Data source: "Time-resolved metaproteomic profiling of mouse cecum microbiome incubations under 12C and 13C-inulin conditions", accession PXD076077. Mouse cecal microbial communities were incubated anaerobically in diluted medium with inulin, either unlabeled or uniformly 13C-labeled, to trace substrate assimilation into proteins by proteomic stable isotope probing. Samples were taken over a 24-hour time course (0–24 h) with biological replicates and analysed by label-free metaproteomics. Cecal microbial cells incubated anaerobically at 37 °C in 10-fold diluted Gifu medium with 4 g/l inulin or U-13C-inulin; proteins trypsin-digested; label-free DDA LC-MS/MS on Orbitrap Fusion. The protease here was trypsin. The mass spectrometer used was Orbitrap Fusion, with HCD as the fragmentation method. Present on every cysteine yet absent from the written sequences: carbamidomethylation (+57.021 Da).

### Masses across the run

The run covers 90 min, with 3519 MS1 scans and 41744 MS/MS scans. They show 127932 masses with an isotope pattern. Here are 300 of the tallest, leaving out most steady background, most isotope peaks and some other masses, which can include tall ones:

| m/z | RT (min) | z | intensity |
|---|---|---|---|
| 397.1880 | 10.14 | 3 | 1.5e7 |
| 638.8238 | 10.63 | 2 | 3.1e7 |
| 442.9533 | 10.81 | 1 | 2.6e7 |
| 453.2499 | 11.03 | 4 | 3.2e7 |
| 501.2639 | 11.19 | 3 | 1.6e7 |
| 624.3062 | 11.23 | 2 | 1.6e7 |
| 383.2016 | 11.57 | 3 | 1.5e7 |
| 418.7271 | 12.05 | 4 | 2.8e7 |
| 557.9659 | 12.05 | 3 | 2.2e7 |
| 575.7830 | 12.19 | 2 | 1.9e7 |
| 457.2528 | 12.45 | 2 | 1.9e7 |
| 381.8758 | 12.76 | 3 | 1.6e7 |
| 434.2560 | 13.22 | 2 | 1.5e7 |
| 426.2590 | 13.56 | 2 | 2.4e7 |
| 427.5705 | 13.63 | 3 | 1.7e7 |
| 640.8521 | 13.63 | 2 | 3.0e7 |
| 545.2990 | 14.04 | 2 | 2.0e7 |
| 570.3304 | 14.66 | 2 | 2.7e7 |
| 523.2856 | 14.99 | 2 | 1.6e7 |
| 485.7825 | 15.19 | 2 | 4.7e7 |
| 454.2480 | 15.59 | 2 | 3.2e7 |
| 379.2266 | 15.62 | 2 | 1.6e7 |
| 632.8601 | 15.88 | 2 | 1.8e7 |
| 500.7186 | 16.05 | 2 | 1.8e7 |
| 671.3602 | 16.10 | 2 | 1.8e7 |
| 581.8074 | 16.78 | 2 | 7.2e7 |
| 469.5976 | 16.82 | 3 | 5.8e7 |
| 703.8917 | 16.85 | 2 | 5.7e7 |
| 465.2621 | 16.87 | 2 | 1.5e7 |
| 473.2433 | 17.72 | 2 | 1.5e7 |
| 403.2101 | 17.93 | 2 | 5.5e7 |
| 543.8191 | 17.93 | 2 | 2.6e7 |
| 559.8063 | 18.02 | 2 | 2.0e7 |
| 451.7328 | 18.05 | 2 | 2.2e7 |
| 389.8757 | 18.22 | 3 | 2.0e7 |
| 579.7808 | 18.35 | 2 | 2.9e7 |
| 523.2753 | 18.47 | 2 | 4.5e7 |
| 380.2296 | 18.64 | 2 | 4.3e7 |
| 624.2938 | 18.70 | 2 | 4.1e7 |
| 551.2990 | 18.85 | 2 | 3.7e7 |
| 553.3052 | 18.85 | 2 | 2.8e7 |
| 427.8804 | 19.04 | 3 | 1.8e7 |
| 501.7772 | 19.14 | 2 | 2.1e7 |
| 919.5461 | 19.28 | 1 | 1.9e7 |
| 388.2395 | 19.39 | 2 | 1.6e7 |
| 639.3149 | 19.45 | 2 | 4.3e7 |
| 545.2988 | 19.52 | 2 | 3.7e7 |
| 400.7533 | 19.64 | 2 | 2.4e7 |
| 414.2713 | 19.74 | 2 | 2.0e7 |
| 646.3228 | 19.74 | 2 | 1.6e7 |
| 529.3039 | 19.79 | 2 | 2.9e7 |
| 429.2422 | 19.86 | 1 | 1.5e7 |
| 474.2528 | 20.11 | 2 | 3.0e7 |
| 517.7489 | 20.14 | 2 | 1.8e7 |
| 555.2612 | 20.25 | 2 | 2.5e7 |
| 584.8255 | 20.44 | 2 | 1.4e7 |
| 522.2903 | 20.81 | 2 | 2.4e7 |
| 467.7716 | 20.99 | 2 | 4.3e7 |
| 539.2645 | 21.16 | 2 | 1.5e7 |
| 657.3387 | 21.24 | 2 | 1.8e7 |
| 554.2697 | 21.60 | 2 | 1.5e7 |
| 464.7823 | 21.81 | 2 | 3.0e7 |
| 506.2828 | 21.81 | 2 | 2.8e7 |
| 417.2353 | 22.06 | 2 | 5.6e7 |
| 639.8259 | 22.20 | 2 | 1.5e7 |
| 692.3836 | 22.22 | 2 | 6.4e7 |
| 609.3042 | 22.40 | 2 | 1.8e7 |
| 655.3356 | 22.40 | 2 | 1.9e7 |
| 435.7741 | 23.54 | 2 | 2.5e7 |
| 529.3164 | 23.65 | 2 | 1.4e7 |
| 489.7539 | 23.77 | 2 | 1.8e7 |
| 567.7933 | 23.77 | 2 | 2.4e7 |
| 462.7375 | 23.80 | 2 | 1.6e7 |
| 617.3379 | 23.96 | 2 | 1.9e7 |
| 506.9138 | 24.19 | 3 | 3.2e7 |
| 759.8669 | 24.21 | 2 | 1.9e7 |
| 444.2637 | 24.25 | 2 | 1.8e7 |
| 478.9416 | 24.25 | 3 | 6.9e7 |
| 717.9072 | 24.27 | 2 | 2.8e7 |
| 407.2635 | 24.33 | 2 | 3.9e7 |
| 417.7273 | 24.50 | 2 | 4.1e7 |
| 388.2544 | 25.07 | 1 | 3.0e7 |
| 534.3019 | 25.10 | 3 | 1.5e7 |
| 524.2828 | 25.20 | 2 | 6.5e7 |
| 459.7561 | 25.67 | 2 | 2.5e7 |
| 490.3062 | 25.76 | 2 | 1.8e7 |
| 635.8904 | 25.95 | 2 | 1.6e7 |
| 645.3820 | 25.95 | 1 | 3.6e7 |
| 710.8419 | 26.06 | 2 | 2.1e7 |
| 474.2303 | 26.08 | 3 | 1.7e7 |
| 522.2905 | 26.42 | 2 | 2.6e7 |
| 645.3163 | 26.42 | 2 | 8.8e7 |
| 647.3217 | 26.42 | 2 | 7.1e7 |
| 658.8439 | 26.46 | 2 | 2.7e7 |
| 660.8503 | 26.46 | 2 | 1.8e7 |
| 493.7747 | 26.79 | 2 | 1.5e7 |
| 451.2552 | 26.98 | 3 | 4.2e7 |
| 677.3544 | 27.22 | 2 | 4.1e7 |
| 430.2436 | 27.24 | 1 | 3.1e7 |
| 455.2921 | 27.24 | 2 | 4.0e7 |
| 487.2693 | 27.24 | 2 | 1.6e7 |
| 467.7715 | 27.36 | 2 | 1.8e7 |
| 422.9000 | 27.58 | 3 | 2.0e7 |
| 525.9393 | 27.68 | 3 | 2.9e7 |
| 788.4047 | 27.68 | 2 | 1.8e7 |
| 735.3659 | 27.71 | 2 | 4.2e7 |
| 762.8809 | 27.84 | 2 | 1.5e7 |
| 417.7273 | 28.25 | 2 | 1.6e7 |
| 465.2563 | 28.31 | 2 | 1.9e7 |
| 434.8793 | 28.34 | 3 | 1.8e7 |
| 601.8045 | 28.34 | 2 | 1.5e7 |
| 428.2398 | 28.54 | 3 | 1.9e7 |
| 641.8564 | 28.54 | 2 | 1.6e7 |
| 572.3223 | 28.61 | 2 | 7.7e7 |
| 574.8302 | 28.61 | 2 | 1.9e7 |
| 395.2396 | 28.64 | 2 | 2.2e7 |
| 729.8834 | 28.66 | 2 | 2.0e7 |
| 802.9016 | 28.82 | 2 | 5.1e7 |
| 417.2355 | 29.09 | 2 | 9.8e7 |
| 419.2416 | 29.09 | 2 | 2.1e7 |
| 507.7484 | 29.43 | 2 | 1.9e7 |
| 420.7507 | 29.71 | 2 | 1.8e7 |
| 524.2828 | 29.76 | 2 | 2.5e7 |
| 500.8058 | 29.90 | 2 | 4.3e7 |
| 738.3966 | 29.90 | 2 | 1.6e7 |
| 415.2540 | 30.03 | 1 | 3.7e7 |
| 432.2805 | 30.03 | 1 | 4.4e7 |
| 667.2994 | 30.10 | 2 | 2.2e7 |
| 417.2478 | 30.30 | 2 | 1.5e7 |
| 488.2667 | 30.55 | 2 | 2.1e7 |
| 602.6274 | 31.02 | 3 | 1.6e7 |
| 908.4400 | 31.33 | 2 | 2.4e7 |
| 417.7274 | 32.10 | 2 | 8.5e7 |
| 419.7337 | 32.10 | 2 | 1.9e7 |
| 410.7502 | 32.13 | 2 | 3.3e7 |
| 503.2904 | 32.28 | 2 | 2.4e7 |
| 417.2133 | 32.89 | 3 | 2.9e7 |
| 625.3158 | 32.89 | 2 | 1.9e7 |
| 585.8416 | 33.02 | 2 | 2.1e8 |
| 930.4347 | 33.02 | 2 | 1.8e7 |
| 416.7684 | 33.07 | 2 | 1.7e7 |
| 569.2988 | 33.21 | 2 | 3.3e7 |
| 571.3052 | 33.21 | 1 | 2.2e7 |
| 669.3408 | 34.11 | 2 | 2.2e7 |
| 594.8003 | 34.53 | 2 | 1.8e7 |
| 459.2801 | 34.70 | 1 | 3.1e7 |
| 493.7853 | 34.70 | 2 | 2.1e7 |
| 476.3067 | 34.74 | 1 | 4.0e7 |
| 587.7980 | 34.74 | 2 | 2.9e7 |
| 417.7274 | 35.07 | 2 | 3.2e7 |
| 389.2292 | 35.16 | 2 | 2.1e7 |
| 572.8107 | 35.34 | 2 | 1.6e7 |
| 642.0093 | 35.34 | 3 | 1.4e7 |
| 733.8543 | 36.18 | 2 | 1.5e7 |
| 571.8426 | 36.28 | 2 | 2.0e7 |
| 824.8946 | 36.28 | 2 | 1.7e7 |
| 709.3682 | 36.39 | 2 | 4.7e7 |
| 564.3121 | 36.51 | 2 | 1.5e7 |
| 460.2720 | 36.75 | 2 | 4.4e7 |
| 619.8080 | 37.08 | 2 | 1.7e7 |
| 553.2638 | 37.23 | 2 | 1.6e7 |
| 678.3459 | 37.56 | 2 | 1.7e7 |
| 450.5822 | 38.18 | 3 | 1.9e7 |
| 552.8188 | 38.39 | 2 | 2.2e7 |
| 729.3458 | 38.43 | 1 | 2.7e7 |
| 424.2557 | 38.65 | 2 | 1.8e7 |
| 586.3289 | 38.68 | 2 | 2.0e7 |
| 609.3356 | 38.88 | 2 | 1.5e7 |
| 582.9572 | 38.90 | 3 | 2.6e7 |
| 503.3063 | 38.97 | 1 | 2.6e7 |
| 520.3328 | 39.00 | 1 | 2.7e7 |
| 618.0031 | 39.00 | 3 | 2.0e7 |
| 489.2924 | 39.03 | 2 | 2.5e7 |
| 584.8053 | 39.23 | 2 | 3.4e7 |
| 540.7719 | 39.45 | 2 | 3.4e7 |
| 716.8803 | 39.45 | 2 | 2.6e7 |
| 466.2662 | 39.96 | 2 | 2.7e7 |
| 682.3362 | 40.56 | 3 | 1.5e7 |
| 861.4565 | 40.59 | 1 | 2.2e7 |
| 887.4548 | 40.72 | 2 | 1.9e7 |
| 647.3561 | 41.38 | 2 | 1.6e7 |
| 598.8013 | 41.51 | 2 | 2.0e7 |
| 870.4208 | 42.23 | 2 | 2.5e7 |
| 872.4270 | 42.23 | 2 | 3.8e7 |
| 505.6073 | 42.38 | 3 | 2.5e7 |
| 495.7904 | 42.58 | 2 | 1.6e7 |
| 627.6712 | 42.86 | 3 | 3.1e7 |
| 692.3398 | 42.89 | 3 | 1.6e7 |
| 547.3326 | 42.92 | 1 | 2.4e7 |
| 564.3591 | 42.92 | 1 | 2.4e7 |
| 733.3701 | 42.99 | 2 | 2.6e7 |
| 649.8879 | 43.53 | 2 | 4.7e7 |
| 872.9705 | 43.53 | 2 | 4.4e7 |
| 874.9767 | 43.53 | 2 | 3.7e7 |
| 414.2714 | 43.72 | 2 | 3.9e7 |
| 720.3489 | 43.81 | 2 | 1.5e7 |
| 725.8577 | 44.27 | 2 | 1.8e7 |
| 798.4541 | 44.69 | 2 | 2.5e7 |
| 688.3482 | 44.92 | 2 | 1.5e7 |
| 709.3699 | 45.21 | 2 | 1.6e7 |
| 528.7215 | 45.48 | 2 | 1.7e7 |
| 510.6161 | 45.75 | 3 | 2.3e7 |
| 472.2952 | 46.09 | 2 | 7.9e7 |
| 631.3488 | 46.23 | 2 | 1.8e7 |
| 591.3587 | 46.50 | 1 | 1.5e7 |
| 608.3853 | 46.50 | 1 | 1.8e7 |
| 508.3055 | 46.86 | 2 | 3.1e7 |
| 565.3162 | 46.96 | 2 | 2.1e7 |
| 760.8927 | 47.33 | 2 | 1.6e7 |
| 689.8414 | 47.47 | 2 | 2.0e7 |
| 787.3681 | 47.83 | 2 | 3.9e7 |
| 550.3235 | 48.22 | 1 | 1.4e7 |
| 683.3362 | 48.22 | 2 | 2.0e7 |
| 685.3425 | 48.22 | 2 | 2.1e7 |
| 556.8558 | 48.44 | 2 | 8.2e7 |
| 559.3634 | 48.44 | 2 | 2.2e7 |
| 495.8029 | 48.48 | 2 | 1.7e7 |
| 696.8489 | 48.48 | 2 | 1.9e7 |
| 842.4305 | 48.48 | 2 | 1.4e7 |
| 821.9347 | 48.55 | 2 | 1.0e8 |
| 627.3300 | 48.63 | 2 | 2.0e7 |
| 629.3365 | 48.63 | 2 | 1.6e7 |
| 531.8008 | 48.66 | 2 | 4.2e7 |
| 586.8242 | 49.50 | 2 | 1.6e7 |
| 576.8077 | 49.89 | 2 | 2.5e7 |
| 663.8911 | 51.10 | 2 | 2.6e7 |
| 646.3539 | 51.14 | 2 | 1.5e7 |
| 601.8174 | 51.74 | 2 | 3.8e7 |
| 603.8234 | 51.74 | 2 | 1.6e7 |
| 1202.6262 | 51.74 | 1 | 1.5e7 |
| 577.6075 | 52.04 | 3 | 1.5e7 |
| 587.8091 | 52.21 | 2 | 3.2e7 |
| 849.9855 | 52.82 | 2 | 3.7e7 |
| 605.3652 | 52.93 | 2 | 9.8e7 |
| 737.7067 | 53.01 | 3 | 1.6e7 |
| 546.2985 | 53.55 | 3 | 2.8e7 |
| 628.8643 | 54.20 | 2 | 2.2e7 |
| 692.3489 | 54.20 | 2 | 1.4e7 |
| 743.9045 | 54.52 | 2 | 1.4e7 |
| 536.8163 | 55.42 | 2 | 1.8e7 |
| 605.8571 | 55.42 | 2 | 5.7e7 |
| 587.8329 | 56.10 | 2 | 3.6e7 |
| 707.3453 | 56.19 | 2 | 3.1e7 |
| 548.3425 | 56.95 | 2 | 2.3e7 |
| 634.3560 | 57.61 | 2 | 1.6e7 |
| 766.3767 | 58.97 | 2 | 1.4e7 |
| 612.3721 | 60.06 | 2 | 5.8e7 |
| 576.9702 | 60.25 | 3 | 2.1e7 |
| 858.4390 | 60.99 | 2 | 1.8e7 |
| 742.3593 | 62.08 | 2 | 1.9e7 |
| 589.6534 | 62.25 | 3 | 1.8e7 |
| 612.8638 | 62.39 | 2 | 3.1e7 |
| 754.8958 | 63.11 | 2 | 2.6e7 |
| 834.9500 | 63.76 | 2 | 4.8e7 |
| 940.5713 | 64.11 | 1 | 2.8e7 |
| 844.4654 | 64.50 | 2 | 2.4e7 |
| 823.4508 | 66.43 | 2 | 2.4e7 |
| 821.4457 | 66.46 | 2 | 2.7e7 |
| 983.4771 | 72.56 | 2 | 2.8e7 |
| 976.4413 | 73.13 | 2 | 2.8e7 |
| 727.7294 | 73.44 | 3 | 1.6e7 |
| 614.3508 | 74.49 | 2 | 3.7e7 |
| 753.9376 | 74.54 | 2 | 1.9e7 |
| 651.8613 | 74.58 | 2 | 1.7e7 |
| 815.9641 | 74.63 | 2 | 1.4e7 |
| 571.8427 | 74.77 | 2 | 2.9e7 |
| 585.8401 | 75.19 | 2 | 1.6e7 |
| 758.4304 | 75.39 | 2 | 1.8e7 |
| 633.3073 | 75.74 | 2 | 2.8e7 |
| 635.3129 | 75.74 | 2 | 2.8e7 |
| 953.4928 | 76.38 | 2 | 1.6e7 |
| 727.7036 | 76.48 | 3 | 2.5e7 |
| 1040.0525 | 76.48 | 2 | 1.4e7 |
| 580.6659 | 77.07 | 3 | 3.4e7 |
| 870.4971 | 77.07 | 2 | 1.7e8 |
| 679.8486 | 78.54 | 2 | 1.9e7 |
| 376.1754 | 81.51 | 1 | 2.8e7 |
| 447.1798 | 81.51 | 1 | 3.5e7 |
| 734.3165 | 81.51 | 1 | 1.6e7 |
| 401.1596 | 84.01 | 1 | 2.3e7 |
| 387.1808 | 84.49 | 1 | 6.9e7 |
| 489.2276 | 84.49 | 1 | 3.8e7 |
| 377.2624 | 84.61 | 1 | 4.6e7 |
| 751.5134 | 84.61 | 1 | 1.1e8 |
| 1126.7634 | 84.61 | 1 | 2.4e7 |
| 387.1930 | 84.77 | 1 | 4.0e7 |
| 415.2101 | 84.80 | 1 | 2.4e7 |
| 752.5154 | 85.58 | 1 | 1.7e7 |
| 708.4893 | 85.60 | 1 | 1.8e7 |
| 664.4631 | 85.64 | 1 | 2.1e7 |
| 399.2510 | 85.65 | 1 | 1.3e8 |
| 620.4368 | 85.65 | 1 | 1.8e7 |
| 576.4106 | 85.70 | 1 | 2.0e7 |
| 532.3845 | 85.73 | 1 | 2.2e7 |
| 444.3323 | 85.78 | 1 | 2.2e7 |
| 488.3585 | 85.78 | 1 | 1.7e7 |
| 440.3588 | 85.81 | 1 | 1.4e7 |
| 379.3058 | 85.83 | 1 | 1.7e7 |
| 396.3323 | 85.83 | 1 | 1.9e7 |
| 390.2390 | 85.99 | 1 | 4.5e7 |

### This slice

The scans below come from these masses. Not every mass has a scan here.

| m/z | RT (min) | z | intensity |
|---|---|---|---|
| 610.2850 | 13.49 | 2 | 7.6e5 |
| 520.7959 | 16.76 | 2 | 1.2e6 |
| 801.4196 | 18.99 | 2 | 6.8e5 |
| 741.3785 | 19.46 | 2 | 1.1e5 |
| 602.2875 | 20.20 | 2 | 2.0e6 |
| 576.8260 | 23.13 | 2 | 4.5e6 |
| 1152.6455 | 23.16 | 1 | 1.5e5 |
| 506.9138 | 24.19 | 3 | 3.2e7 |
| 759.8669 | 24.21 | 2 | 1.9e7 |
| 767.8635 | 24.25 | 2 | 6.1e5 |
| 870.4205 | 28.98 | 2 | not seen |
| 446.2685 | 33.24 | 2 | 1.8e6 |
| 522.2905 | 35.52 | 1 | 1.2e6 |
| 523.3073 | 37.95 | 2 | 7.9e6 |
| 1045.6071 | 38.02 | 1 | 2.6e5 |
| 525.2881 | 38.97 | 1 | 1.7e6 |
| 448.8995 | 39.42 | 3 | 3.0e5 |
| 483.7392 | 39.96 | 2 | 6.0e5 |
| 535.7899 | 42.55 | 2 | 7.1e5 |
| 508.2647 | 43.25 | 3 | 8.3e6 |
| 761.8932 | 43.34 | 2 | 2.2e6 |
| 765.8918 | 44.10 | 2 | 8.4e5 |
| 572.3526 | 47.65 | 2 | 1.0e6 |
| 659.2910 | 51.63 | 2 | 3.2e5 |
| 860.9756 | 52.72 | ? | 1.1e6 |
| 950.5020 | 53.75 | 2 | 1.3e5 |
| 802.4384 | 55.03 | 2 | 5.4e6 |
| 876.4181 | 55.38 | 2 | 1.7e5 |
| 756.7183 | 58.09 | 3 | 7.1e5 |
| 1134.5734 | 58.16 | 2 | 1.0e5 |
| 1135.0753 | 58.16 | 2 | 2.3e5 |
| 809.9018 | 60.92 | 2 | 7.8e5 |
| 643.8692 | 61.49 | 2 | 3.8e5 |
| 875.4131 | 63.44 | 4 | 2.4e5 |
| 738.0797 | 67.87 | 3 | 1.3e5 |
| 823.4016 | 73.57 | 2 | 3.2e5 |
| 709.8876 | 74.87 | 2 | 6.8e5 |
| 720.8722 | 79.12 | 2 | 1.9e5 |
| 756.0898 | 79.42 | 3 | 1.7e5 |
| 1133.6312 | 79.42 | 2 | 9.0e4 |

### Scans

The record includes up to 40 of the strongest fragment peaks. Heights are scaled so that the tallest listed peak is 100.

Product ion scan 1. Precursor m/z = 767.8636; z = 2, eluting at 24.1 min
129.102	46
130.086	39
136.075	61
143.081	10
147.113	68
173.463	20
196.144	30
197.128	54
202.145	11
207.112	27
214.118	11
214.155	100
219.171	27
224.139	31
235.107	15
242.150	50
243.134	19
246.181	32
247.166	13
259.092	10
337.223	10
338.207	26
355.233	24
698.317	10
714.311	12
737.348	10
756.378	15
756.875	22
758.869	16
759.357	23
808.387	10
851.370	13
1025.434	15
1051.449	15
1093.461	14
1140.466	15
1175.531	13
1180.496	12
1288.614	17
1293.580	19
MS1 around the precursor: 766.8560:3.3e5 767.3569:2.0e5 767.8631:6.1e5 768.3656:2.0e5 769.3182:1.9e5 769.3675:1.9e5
Assignment: QLLEEAH[Oxidation]CEYVK
P(correct): 0.65
Assigned peaks: 129.10 (y(1)-H2O), 130.09 (y(1)-NH3), 136.08 (imm Y), 147.11 (y(1)), 214.16 (a(2)), 224.14 (b(2)-H2O), 242.15 (b(2)), 243.13 (int(LE)), 246.18 (y(2)), 259.09 (int(EE)), 337.22 (b(3)-H2O), 338.21 (b(3)-NH3), 355.23 (b(3)), 698.32 (y(5)), 851.37 (y(6)), 1051.45 (y(8)), 1180.50 (y(9)), 1293.58 (y(10))

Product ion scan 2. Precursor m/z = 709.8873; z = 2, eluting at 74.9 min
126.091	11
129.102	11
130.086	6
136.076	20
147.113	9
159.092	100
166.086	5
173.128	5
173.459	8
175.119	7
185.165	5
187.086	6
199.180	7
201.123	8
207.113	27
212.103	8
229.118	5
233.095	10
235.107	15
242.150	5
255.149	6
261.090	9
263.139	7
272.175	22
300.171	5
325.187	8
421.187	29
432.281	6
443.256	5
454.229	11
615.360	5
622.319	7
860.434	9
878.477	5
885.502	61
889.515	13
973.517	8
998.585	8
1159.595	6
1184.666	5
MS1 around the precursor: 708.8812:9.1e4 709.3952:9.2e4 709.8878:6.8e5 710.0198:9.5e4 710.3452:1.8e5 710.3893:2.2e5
Assignment: SFWIPNIESVVK
P(correct): 0.90
Assigned peaks: 129.10 (y(1)-H2O), 130.09 (y(1)-NH3), 147.11 (y(1)), 159.09 (imm W), 207.11 (a(2)), 212.10 (int(PN)), 235.11 (b(2)), 272.18 (int(WI-CO)), 300.17 (int(WI)), 325.19 (int(IPN)), 421.19 (b(3)), 432.28 (y(4)), 443.26 (y(8)^2), 454.23 (int(PNIE)), 885.50 (y(8)), 998.59 (y(9)), 1184.67 (y(10))

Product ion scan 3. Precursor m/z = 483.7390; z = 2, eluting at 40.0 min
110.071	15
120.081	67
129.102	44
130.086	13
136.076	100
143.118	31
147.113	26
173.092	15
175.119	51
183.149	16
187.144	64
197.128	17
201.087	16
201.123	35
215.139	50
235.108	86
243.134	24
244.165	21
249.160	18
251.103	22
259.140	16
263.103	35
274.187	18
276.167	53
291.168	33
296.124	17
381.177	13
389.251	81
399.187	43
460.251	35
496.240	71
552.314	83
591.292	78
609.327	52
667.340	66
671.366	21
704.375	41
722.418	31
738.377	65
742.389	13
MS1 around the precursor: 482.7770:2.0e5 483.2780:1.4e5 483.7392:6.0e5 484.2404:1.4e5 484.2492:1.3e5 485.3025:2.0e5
Assignment: DFIMGEVR
P(correct): 0.70
Other possibilities: DFLMGEVR (0.25)
Mass alone cannot separate the I and L versions.
Assigned peaks (first sequence): 120.08 (imm F), 175.12 (y(1)), 235.11 (a(2)), 263.10 (b(2)), 274.19 (y(2)), 460.25 (y(4)), 591.29 (y(5)), 704.38 (y(6))

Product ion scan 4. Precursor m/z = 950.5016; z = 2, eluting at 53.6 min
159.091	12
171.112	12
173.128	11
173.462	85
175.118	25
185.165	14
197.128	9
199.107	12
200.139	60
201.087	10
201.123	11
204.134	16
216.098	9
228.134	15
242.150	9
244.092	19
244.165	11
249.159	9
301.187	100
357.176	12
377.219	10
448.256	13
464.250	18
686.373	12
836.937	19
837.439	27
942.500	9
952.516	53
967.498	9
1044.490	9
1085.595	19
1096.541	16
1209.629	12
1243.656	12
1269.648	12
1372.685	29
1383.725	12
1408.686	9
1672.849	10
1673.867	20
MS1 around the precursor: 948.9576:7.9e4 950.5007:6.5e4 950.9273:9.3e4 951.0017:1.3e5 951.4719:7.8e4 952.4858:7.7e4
Assignment: NIPTGTFIHNVELYPGK
P(correct): 0.90
Assigned peaks: 200.14 (a(2)), 204.13 (y(2)), 228.13 (b(2)), 301.19 (y(3)), 357.18 (int(PTGT)), 464.25 (y(4)), 836.94 (y(15)^2), 837.44 (y(15)^2 isotope)

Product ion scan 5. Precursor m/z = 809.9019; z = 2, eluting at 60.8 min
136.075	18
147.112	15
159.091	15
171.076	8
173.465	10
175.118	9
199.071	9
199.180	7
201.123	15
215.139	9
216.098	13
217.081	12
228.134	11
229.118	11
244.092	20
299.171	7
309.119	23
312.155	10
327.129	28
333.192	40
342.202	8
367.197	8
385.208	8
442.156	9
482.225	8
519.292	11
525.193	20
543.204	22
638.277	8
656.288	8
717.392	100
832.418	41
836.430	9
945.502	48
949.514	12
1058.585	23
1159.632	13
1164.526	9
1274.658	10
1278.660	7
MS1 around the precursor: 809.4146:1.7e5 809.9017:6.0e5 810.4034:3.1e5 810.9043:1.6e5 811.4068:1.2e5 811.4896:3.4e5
Assignment: ESQDTLLDPTSVWK
P(correct): 0.99
Assigned peaks: 147.11 (y(1)), 159.09 (imm W), 199.07 (b(2)-H2O), 201.12 (int(LD-CO)), 215.14 (int(TL)), 216.10 (int(SQ)), 217.08 (b(2)), 229.12 (int(LD)), 244.09 (int(QD)), 327.13 (b(3)-H2O), 333.19 (y(2)), 342.20 (int(LLD)), 385.21 (int(PTSV)), 442.16 (b(4)-H2O), 519.29 (y(4)), 543.20 (b(5)-H2O), 656.29 (b(6)-H2O), 717.39 (y(6)), 832.42 (y(7)), 945.50 (y(8)), 1058.59 (y(9)), 1159.63 (y(10)), 1274.66 (y(11))

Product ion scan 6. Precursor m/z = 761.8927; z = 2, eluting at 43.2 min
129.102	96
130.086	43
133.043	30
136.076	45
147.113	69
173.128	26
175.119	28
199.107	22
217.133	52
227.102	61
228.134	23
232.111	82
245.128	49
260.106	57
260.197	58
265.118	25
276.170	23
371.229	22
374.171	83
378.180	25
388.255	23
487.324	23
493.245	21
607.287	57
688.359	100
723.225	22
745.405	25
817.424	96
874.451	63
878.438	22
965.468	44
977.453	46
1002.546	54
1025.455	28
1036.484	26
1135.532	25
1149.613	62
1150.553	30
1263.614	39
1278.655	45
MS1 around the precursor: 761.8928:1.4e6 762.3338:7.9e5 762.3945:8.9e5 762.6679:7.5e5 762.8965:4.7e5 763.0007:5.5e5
Assignment: FPEFKEEEVQLK
P(correct): 0.99
Assigned peaks: 129.10 (y(1)-H2O), 130.09 (y(1)-NH3), 147.11 (y(1)), 199.11 (int(PE-CO)), 217.13 (a(2)), 227.10 (int(PE)), 228.13 (int(VQ)), 245.13 (b(2)), 260.20 (y(2)), 276.17 (int(FK)), 371.23 (y(3)-NH3), 374.17 (b(3)), 388.26 (y(3)), 487.32 (y(4)), 688.36 (y(11)^2), 745.41 (y(6)), 874.45 (y(7)), 1002.55 (y(8)), 1135.53 (b(9)), 1149.61 (y(9)), 1278.66 (y(10))

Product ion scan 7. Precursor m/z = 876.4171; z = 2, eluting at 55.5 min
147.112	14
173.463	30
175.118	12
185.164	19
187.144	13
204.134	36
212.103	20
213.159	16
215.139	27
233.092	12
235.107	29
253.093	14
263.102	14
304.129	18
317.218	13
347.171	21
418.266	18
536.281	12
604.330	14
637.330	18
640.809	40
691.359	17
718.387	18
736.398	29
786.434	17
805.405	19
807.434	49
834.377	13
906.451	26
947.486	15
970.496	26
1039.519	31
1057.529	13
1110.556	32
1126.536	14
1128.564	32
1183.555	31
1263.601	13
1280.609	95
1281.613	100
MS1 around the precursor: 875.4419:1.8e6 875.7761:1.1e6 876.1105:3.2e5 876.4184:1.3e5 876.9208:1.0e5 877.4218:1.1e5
Assignment: VLFSQDDIEEICQR
P(correct): 0.60
Assigned peaks: 175.12 (y(1)), 185.16 (a(2)), 213.16 (b(2)), 834.38 (y(6))

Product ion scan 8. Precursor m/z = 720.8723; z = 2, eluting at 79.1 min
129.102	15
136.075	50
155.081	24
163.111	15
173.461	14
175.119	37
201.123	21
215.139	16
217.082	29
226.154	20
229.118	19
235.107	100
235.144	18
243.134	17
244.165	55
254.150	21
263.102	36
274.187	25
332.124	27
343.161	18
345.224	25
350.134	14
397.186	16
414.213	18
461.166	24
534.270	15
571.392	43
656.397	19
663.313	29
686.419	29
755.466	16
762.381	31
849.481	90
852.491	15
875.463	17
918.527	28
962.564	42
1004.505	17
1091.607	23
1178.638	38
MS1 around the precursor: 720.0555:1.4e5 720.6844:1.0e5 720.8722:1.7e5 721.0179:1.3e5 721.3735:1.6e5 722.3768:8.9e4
Assignment: DFSEIYDLLAVR
P(correct): 0.99
Assigned peaks: 136.08 (imm Y), 175.12 (y(1)), 201.12 (int(DL-CO)), 215.14 (int(EI-CO)), 217.08 (int(SE)), 229.12 (int(DL)), 235.11 (a(2)), 243.13 (int(EI)), 263.10 (b(2)), 274.19 (y(2)), 332.12 (b(3)-H2O), 345.22 (y(3)), 350.13 (b(3)), 461.17 (b(4)-H2O), 571.39 (y(5)), 686.42 (y(6)), 849.48 (y(7)), 962.56 (y(8)), 1091.61 (y(9)), 1178.64 (y(10))

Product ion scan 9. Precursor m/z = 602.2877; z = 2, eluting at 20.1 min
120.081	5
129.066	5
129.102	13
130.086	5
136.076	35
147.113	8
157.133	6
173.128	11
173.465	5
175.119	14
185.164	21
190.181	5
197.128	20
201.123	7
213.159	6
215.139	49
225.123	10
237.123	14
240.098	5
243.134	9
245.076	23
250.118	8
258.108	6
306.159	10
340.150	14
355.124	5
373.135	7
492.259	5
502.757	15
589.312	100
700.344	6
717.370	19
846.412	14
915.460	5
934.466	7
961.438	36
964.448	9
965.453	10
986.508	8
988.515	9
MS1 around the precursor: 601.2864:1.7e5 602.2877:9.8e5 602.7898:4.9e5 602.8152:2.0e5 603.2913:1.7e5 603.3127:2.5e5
Assignment: EIDEQPSVMR
P(correct): 0.99
Assigned peaks: 175.12 (y(1)), 215.14 (a(2)), 225.12 (b(2)-H2O), 240.10 (int(EQ-H2O)), 243.13 (b(2)), 245.08 (int(DE)), 258.11 (int(EQ)), 306.16 (y(2)), 340.15 (b(3)-H2O), 355.12 (int(DEQ-H2O)), 373.14 (int(DEQ)), 492.26 (y(4)), 589.31 (y(5)), 700.34 (y(6)-NH3), 717.37 (y(6)), 846.41 (y(7)), 961.44 (y(8))

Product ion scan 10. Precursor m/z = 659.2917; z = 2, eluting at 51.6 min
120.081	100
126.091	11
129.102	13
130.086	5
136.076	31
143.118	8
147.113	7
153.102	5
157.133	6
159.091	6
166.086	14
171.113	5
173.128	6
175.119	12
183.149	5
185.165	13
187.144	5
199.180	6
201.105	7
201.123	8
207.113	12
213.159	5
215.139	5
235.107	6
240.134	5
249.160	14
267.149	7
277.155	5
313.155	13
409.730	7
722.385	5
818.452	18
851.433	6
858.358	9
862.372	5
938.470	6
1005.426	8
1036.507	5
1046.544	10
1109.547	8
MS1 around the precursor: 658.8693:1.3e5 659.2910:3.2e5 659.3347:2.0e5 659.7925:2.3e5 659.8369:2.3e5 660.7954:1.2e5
Assignment: AGGDKENGEFFF
P(correct): 0.70
Assigned peaks: 120.08 (imm F), 166.09 (y(1)), 313.16 (y(2)), 858.36 (b(9)), 1005.43 (b(10))

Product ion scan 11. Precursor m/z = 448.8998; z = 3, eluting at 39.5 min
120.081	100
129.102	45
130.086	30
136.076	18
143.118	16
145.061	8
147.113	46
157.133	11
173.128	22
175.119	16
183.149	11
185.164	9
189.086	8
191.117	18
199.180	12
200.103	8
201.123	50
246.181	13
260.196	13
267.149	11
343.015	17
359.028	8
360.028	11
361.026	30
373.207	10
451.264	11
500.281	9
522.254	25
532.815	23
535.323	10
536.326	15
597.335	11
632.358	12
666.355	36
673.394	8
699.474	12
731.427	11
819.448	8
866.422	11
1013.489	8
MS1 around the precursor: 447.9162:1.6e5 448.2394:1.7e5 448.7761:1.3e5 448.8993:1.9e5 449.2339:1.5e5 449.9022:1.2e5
Assignment: IAFFDTKPYDK
P(correct): 0.90
Assigned peaks: 120.08 (imm F), 129.10 (y(1)-H2O), 130.09 (y(1)-NH3), 136.08 (imm Y), 147.11 (y(1)), 157.13 (a(2)), 522.25 (y(4)), 866.42 (y(7)), 1013.49 (y(8))

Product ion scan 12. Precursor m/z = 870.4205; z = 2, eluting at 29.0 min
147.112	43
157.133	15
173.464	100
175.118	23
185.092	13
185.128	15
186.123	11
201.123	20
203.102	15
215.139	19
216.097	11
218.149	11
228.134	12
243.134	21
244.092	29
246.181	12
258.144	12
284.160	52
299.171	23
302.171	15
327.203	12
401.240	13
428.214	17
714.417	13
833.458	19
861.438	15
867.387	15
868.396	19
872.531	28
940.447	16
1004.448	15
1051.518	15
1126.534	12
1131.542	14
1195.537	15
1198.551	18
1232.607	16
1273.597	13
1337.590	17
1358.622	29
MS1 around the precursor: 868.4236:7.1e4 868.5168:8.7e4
Assignment: TTVVFWHGM[Oxidation]TGTQEK with an M+2 precursor
P(correct): 0.90
Assigned peaks: 147.11 (y(1)), 185.09 (b(2)-H2O), 203.10 (b(2)), 258.14 (y(2)-H2O), 284.16 (b(3)-H2O), 302.17 (b(3)), 401.24 (b(4)), 867.39 (y(8)), 868.40 (y(8) isotope), 940.45 (y(9)-CH4SO), 1004.45 (y(9)), 1126.53 (y(10)-CH4SO), 1273.60 (y(11)-CH4SO), 1337.59 (y(11))

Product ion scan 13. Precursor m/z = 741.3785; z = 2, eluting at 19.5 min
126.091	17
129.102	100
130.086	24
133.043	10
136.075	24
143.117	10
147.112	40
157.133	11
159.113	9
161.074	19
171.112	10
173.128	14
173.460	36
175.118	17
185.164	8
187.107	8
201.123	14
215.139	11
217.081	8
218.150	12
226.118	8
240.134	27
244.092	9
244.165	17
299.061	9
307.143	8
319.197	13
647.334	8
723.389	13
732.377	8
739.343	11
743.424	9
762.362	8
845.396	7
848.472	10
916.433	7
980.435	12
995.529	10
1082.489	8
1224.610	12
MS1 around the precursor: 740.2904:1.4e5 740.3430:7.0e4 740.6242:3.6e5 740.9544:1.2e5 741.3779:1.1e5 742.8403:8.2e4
Assignment: EKDNFETVTVTAK
P(correct): 0.99
Assigned peaks: 129.10 (y(1)-H2O), 130.09 (y(1)-NH3), 147.11 (y(1)), 201.12 (y(2)-NH3), 218.15 (y(2)), 240.13 (b(2)-H2O), 319.20 (y(3)), 732.38 (parent-H2O^2), 848.47 (y(8)), 1224.61 (y(11))

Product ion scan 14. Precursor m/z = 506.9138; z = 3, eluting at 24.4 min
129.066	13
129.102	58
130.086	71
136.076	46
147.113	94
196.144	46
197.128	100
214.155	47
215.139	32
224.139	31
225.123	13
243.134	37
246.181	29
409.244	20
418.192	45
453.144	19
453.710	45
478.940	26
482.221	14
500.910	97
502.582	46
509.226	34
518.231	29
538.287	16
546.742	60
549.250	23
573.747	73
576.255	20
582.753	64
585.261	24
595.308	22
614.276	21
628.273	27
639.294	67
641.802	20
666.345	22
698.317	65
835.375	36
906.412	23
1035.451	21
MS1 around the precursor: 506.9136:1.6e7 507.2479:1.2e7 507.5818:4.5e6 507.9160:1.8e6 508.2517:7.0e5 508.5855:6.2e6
Assignment: QLLEEAHCEYVK
P(correct): 0.99
Assigned peaks: 129.10 (y(1)-H2O), 130.09 (y(1)-NH3), 136.08 (imm Y), 147.11 (y(1)), 214.16 (a(2)), 215.14 (int(LE-CO)), 224.14 (b(2)-H2O), 225.12 (b(2)-NH3), 243.13 (int(LE)), 246.18 (y(2)), 409.24 (y(3)), 418.19 (y(6)^2), 453.14 (int(CEY)), 453.71 (y(7)^2), 482.22 (b(8)-H2O^2), 500.91 (parent-H2O^3), 509.23 (y(8)-H2O^2), 518.23 (y(8)^2), 538.29 (y(4)), 546.74 (b(9)-H2O^2), 573.75 (y(9)-H2O^2), 582.75 (y(9)^2), 595.31 (b(5)-H2O), 628.27 (b(10)-H2O^2), 639.29 (y(10)^2), 666.35 (b(6)-H2O), 698.32 (y(5)), 835.38 (y(6)), 906.41 (y(7)), 1035.45 (y(8))

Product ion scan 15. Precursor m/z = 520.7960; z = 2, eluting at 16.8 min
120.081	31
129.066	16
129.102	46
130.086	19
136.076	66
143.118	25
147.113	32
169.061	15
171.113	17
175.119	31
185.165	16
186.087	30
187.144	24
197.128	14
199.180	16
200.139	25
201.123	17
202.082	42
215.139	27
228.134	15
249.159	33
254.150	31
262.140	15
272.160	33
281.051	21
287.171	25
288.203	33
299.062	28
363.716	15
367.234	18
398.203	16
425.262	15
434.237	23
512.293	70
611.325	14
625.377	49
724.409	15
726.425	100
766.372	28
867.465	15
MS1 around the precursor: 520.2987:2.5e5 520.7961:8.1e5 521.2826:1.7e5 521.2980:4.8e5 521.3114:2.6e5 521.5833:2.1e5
Assignment: SGGLTISHLR
P(correct): 0.98
Assigned peaks: 175.12 (y(1)), 202.08 (b(3)), 228.13 (int(GGL)), 254.15 (int(GLT-H2O)), 272.16 (int(GLT)), 288.20 (y(2)), 363.72 (y(6)^2), 398.20 (b(5)-H2O), 425.26 (y(3)), 512.29 (y(4)), 625.38 (y(5)), 726.43 (y(6))

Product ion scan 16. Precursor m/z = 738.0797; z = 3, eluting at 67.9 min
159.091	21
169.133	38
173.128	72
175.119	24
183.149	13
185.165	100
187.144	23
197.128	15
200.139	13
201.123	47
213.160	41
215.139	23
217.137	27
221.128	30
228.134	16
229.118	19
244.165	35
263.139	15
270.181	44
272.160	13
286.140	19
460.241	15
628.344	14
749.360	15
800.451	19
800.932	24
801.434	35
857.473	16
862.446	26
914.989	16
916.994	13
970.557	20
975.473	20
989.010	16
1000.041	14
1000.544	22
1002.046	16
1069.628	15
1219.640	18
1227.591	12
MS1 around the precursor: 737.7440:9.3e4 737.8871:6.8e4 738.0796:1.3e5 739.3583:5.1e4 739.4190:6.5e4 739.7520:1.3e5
Assignment: VIGIDLGTTNSAVAVLEGKEPK with an M+1 precursor
P(correct): 0.90
Assigned peaks: 185.17 (a(2)), 213.16 (b(2)), 244.17 (y(2)), 270.18 (b(3)), 272.16 (int(LGT)), 286.14 (int(GID)), 800.45 (y(7)), 800.93 (y(16)^2), 801.43 (y(16)^2 isotope), 857.47 (y(17)^2), 914.99 (y(18)^2), 970.56 (y(9)), 1000.04 (y(20)^2), 1000.54 (y(20)^2 isotope), 1069.63 (y(10))

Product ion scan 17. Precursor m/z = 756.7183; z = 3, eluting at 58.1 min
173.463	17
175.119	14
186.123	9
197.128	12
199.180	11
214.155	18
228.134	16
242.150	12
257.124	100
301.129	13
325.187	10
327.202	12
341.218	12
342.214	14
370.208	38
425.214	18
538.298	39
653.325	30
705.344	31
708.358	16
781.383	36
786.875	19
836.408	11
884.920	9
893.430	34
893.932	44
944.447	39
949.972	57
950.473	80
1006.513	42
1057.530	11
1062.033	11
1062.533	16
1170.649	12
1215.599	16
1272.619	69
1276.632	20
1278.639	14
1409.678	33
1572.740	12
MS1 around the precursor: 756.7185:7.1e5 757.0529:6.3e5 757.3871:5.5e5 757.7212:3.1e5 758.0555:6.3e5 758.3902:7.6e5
Assignment: GAQIINVYHGGTLYQDLSYR
P(correct): 0.99
Assigned peaks: 175.12 (y(1)), 214.16 (int(QI-CO)), 228.13 (int(IN)), 242.15 (int(QI)), 257.12 (b(3)), 301.13 (int(YH)), 327.20 (int(INV)), 341.22 (int(IIN)), 342.21 (a(4)), 370.21 (b(4)), 425.21 (y(3)), 538.30 (y(4)), 653.33 (y(5)), 705.34 (y(12)^2), 781.38 (y(6)), 786.88 (y(13)^2), 836.41 (y(14)^2), 884.92 (y(15)-NH3^2), 893.43 (y(15)^2), 893.93 (y(15)^2 isotope), 944.45 (y(7)), 949.97 (y(16)^2), 950.47 (y(16)^2 isotope), 1006.51 (y(17)^2), 1057.53 (y(8)), 1062.03 (y(18)-NH3^2), 1062.53 (y(18)-NH3^2 isotope), 1215.60 (y(10)), 1272.62 (y(11)), 1409.68 (y(12)), 1572.74 (y(13))

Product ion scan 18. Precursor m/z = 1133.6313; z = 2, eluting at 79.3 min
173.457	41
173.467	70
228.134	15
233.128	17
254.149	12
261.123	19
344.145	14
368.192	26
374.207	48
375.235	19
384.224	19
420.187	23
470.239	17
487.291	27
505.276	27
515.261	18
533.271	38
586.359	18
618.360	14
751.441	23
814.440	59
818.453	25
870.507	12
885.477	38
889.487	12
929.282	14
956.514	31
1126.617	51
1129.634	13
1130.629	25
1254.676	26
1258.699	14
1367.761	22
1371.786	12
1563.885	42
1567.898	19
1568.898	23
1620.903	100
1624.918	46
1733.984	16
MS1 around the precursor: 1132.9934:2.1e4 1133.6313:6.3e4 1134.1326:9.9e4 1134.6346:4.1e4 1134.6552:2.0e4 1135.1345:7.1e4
Assignment: LGGFSAIGPVLQGLAAPINDLSR
P(correct): 0.99
Assigned peaks: 228.13 (b(3)), 254.15 (int(GPV)), 375.24 (y(3)), 505.28 (a(6)), 515.26 (b(6)-H2O), 533.27 (b(6)), 814.44 (y(7)), 885.48 (y(8)), 956.51 (y(9)), 1126.62 (y(11)), 1254.68 (y(12)), 1367.76 (y(13)), 1563.89 (y(15)), 1620.90 (y(16)), 1733.98 (y(17))

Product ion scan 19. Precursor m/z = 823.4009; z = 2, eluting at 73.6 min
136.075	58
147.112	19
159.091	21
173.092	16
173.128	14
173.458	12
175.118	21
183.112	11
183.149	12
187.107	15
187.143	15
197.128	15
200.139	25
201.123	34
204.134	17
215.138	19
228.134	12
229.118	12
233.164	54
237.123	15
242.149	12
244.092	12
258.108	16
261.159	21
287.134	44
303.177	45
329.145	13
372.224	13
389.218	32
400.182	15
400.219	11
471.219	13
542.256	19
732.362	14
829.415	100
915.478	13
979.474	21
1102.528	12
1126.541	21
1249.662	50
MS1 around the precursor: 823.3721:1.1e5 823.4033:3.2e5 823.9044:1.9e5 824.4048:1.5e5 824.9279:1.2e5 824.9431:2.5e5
Assignment: FIQMFSDVVM[Oxidation]EVGK
P(correct): 0.90
Assigned peaks: 147.11 (y(1)), 187.11 (y(2)-NH3), 204.13 (y(2)), 233.16 (a(2)), 261.16 (b(2)), 389.22 (b(3)), 915.48 (y(9)-CH4SO), 979.47 (y(9)), 1126.54 (y(10))

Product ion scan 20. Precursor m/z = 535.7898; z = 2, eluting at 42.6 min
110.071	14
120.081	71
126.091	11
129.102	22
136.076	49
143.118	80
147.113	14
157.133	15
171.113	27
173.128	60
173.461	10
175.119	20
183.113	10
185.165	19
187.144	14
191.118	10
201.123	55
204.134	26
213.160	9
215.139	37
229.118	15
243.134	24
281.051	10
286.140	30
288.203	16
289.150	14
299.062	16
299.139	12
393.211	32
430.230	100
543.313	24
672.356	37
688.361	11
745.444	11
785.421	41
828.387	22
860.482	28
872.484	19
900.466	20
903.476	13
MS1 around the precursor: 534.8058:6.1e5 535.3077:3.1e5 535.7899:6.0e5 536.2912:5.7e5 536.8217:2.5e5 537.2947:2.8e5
Assignment: GLDIEIPEGK
P(correct): 0.99
Assigned peaks: 129.10 (y(1)-H2O), 143.12 (a(2)), 147.11 (y(1)), 171.11 (b(2)), 204.13 (y(2)), 286.14 (b(3)), 430.23 (y(4)), 543.31 (y(5)), 672.36 (y(6)), 900.47 (y(8))

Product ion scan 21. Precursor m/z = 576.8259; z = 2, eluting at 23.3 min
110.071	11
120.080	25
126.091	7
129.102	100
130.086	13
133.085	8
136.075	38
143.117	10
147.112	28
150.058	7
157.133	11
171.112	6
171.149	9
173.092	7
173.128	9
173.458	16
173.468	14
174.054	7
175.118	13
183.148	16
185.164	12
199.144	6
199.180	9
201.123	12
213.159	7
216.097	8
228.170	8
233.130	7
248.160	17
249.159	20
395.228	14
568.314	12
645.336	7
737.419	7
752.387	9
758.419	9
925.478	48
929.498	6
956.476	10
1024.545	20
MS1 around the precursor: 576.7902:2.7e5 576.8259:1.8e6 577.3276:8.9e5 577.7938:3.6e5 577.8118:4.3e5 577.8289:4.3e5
Assignment: KVGMTQIFTK
P(correct): 0.99
Assigned peaks: 120.08 (imm F), 129.10 (y(1)-H2O), 130.09 (y(1)-NH3), 147.11 (y(1)), 228.17 (b(2)), 248.16 (y(2)), 395.23 (y(3)), 568.31 (parent-NH3^2), 645.34 (b(6)), 737.42 (y(6)), 758.42 (b(7)), 925.48 (y(8)), 1024.55 (y(9))

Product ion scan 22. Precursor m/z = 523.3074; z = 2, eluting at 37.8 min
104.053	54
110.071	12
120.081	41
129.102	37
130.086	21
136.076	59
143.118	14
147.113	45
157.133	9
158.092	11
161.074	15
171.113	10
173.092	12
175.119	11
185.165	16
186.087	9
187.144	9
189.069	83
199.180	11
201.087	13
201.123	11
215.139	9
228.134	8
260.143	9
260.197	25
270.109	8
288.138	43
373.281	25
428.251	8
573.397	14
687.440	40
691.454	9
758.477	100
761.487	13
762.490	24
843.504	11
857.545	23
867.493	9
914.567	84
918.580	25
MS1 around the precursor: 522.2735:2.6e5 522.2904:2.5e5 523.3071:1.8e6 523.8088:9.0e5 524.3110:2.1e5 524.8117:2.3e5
Assignment: MGVANSILIK
P(correct): 0.99
Assigned peaks: 104.05 (imm M), 129.10 (y(1)-H2O), 130.09 (y(1)-NH3), 143.12 (int(VA-CO)), 147.11 (y(1)), 158.09 (int(AN-CO)), 161.07 (a(2)), 171.11 (int(VA)), 186.09 (int(AN)), 189.07 (b(2)), 201.12 (int(SI)), 228.13 (int(GVA)), 260.14 (a(3)), 260.20 (y(2)), 288.14 (b(3)), 373.28 (y(3)), 428.25 (int(NSIL)), 573.40 (y(5)), 687.44 (y(6)), 758.48 (y(7)), 857.55 (y(8)), 914.57 (y(9))

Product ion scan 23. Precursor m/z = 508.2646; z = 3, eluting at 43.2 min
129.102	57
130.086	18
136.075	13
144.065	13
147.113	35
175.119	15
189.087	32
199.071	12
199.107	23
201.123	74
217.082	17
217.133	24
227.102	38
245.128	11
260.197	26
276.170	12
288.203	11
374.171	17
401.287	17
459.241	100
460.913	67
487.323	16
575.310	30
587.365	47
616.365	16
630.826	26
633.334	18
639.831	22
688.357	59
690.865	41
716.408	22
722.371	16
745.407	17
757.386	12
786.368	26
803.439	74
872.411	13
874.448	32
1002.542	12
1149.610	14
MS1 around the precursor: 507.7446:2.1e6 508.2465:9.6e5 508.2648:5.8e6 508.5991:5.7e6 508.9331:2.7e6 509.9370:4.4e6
Same neutral mass as scan 6, at another charge and at about the same time. Recurring here: that scan's y(1), y(2), y(4), y(6), y(7), y(8), y(9) and y(11)^2.
Assignment: FPEFKEEEVQLK
P(correct): 0.99
Assigned peaks: 129.10 (y(1)-H2O), 130.09 (y(1)-NH3), 147.11 (y(1)), 217.13 (a(2)), 245.13 (b(2)), 260.20 (y(2)), 374.17 (b(3)), 459.24 (y(11)^3), 487.32 (y(4)), 575.31 (y(9)^2), 616.37 (y(5)), 630.83 (y(10)-H2O^2), 639.83 (y(10)^2), 688.36 (y(11)^2), 745.41 (y(6)), 874.45 (y(7)), 1002.54 (y(8)), 1149.61 (y(9))

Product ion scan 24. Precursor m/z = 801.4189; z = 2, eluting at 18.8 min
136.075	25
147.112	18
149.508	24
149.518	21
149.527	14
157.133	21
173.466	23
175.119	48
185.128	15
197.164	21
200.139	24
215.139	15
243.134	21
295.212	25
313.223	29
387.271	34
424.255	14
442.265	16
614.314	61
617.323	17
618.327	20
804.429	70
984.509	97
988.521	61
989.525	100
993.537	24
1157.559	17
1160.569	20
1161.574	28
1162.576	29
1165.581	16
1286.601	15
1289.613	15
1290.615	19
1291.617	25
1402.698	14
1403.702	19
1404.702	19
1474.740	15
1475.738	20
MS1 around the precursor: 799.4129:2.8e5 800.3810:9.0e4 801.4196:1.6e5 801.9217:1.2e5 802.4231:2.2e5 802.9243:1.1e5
Assignment: KALEGIANCQAEGLK
P(correct): 0.80
Assigned peaks: 147.11 (y(1)), 200.14 (b(2)), 295.21 (b(3)-H2O), 313.22 (b(3)), 424.26 (b(4)-H2O), 442.27 (b(4)), 1160.57 (y(11)), 1161.57 (y(11) isotope), 1162.58 (y(11) 2nd isotope), 1289.61 (y(12)), 1290.62 (y(12) isotope), 1291.62 (y(12) 2nd isotope), 1402.70 (y(13)), 1403.70 (y(13) isotope), 1404.70 (y(13) 2nd isotope)

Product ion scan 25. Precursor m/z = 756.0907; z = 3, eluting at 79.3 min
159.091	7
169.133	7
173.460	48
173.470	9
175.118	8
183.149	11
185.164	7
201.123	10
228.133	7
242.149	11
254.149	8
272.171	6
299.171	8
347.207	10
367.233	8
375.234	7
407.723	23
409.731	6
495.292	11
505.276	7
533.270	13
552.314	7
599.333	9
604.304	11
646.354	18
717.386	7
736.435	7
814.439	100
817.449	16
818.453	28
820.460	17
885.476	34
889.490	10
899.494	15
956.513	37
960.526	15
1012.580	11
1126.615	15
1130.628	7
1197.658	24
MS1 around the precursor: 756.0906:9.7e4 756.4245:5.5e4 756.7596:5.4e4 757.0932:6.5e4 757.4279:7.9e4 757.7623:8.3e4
Same neutral mass as scan 18, in a different charge state and at about the same time. Recurring here: scan 18's b(3), b(6), y(3), y(7), y(8), y(9) and y(11).
Assignment: LGGFSAIGPVLQGLAAPINDLSR
P(correct): 0.99
Assigned peaks: 175.12 (y(1)), 201.12 (int(LS)), 228.13 (b(3)), 242.15 (int(LQ)), 254.15 (int(GPV)), 299.17 (int(LQG)), 367.23 (int(IGPV)), 375.23 (y(3)), 407.72 (y(7)^2), 495.29 (int(PVLQG)), 505.28 (a(6)), 533.27 (b(6)), 604.30 (y(5)), 646.35 (b(7)), 717.39 (y(6)), 814.44 (y(7)), 885.48 (y(8)), 899.49 (b(10)), 956.51 (y(9)), 1012.58 (b(11)), 1126.62 (y(11)), 1197.66 (b(13))

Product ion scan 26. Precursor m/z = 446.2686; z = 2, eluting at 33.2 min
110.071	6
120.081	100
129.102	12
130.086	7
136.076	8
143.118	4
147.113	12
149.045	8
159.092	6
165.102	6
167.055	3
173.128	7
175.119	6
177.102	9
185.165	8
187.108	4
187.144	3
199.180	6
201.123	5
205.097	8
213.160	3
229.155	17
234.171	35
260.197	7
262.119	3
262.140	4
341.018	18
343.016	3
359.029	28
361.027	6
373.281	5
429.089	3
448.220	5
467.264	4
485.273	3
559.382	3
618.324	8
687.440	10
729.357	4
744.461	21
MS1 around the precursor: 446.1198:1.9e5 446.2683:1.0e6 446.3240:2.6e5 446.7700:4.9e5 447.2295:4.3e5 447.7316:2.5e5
Assignment: FGGASVLLK
P(correct): 0.99
Assigned peaks: 120.08 (imm F), 129.10 (y(1)-H2O), 130.09 (y(1)-NH3), 147.11 (y(1)), 177.10 (a(2)), 185.17 (int(VL-CO)), 187.11 (int(SV)), 205.10 (b(2)), 213.16 (int(VL)), 260.20 (y(2)), 262.12 (b(3)), 373.28 (y(3)), 559.38 (y(5)), 687.44 (y(7)), 744.46 (y(8))

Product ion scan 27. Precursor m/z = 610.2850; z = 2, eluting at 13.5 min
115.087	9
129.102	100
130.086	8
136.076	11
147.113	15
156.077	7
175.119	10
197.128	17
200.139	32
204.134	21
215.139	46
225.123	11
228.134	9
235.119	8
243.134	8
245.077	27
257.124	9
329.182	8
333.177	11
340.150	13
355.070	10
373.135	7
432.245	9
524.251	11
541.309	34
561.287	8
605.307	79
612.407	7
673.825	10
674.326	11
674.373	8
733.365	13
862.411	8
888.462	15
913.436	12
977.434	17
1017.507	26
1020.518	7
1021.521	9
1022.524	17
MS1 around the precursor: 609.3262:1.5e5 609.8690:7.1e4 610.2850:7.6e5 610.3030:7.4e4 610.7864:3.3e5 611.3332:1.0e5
Relative to scan 9, the neutral mass is about 15.99 Da heavier. Recurring here: that scan's b(2) and y(1). Shifted by that mass: that scan's y(5) to 605.31, y(6) to 733.37, y(7) to 862.41, y(8) to 977.43.
Assignment: EIDEQPSVM[Oxidation]R
P(correct): 0.99
Assigned peaks: 175.12 (y(1)), 215.14 (a(2)), 225.12 (b(2)-H2O), 243.13 (b(2)), 340.15 (b(3)-H2O), 373.14 (int(DEQ)), 541.31 (y(5)-CH4SO), 605.31 (y(5)), 733.37 (y(6)), 862.41 (y(7)), 913.44 (y(8)-CH4SO), 977.43 (y(8))
Probably mixed in: AKEDVIEVEGK, charge 2, m/z 608.82; its peaks: 147.11 (y(1)), 200.14 (b(2)), 204.13 (y(2)), 329.18 (b(3)), 333.18 (y(3)), 432.25 (y(4)), 561.29 (y(5)), 674.37 (y(6)), 888.46 (y(8)), 1017.51 (y(9))

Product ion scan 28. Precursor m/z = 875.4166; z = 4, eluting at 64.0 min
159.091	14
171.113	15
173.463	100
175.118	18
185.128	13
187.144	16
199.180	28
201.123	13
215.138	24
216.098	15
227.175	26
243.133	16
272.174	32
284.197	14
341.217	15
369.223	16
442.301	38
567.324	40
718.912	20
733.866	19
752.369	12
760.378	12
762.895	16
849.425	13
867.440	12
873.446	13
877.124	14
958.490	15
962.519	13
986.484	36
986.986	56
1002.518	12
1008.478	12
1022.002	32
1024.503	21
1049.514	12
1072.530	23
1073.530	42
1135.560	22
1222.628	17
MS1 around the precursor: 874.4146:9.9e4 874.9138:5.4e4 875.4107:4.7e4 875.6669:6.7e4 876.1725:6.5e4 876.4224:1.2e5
Assignment: GLIGYNNEFMSQTAGYGIM[Oxidation]NHTFDSYKPVVK with an M+1 precursor
P(correct): 0.75
Other possibilities: GLIGYNNEFMSQTAGYGIMNH[Oxidation]TFDSYKPVVK with an M+1 precursor (0.10)
Localization is not certain.
Assigned peaks (first sequence): 171.11 (b(2)), 284.20 (b(3)), 341.22 (b(4)), 442.30 (y(4)), 867.44 (y(15)-H2O^2), 986.48 (y(17)^2), 986.99 (y(17)^2 isotope), 1008.48 (b(9)), 1022.00 (y(18)^2), 1072.53 (y(19)^2)

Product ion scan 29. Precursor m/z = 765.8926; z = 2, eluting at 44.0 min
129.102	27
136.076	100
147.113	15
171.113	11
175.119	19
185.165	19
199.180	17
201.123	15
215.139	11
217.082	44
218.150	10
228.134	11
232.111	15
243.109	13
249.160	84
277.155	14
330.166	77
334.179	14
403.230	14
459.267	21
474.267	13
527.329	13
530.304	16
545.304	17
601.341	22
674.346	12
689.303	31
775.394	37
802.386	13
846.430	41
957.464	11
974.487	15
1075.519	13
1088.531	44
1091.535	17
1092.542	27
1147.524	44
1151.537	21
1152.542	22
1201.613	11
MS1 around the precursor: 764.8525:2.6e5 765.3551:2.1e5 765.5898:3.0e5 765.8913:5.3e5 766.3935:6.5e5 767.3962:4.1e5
Assignment: TDLINQATEAANAAK
P(correct): 0.99
Assigned peaks: 129.10 (y(1)-H2O), 147.11 (y(1)), 201.12 (y(2)-NH3), 217.08 (b(2)), 218.15 (y(2)), 330.17 (b(3)), 403.23 (y(4)), 474.27 (y(5)), 545.30 (y(6)), 674.35 (y(7)), 775.39 (y(8)), 846.43 (y(9)), 957.46 (y(10)-NH3), 974.49 (y(10)), 1088.53 (y(11)), 1201.61 (y(12))

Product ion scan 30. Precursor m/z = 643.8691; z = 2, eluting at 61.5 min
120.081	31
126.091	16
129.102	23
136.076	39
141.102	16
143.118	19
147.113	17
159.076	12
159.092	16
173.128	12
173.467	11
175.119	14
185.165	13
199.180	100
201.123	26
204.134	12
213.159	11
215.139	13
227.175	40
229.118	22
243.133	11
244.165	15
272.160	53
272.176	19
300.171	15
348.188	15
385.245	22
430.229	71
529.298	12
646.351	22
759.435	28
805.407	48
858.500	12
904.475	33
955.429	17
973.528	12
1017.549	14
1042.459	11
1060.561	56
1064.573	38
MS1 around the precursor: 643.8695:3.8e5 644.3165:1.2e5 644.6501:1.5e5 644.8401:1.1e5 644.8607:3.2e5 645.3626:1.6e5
Assignment: LLSDVINALNSK
P(correct): 0.99
Assigned peaks: 129.10 (y(1)-H2O), 147.11 (y(1)), 199.18 (a(2)), 227.18 (b(2)), 348.19 (y(3)), 646.35 (y(6)), 759.44 (y(7)), 858.50 (y(8)), 973.53 (y(9)), 1060.56 (y(10))

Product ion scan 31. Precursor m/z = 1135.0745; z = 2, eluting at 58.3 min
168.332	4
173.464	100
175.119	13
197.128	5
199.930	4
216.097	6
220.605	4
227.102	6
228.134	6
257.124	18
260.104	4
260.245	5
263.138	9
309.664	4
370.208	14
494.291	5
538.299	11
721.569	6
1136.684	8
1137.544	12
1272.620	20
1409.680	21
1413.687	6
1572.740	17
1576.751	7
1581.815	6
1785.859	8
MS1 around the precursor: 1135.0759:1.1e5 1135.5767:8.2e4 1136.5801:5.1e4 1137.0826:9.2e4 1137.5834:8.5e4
Assignment: GAQIINVYHGGTLYQDLSYR with an M+1 precursor
P(correct): 0.90
Assigned peaks: 175.12 (y(1)), 216.10 (int(GGT)), 257.12 (b(3)), 370.21 (b(4)), 538.30 (y(4)), 1272.62 (y(11)), 1409.68 (y(12)), 1572.74 (y(13)), 1785.86 (y(15))

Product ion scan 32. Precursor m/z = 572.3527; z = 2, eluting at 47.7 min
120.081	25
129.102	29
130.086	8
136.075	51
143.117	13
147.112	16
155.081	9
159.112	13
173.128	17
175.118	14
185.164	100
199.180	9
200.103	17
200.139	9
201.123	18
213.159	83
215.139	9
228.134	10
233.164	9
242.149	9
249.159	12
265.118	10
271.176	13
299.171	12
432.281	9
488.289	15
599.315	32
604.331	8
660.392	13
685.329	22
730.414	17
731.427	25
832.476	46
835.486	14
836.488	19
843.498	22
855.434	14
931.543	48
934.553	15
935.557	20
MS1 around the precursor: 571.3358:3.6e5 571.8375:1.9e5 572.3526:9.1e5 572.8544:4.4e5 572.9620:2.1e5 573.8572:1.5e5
Assignment: VLVTAIDTALK
P(correct): 0.99
Assigned peaks: 129.10 (y(1)-H2O), 130.09 (y(1)-NH3), 147.11 (y(1)), 173.13 (int(VT-CO)), 185.16 (a(2)), 201.12 (int(VT)), 213.16 (b(2)), 432.28 (y(4)), 660.39 (y(6)), 731.43 (y(7)), 832.48 (y(8)), 931.54 (y(9))

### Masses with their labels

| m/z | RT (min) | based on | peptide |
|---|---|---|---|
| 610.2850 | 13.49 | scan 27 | EIDEQPSVM[Oxidation]R |
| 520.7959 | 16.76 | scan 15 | SGGLTISHLR |
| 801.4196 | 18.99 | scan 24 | KALEGIANCQAEGLK (uncertain) |
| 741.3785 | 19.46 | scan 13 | EKDNFETVTVTAK |
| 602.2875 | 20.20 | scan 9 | EIDEQPSVMR |
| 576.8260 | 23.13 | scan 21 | KVGMTQIFTK |
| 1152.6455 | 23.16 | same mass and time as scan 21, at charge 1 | KVGMTQIFTK |
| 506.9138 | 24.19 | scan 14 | QLLEEAHCEYVK |
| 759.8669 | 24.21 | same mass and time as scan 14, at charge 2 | QLLEEAHCEYVK |
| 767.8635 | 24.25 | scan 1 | QLLEEAH[Oxidation]CEYVK (uncertain) |
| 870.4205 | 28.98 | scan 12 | TTVVFWHGM[Oxidation]TGTQEK with an M+2 precursor |
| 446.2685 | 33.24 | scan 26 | FGGASVLLK |
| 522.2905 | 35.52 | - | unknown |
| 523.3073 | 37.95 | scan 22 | MGVANSILIK |
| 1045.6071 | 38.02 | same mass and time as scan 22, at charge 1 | MGVANSILIK |
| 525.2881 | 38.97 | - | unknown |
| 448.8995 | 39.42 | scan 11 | IAFFDTKPYDK |
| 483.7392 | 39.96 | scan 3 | DFIMGEVR (I or L uncertain) |
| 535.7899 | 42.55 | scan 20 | GLDIEIPEGK |
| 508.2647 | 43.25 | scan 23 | FPEFKEEEVQLK |
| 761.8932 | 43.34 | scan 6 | FPEFKEEEVQLK |
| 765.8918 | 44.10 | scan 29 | TDLINQATEAANAAK |
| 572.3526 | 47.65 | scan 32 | VLVTAIDTALK |
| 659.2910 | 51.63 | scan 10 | AGGDKENGEFFF (uncertain) |
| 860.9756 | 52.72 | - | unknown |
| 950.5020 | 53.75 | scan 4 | NIPTGTFIHNVELYPGK |
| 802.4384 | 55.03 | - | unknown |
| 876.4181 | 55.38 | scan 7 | VLFSQDDIEEICQR (uncertain) |
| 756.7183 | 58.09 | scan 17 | GAQIINVYHGGTLYQDLSYR |
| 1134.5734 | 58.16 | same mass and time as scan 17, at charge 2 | GAQIINVYHGGTLYQDLSYR |
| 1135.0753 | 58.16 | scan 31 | GAQIINVYHGGTLYQDLSYR with an M+1 precursor |
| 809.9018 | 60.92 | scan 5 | ESQDTLLDPTSVWK |
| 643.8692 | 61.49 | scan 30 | LLSDVINALNSK |
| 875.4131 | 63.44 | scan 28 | GLIGYNNEFMSQTAGYGIM[Oxidation]NHTFDSYKPVVK with an M+1 precursor (uncertain) |
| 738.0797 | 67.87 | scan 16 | VIGIDLGTTNSAVAVLEGKEPK with an M+1 precursor |
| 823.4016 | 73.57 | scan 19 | FIQMFSDVVM[Oxidation]EVGK |
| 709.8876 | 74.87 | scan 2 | SFWIPNIESVVK |
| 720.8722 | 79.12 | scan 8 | DFSEIYDLLAVR |
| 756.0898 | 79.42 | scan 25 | LGGFSAIGPVLQGLAAPINDLSR |
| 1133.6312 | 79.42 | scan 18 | LGGFSAIGPVLQGLAAPINDLSR |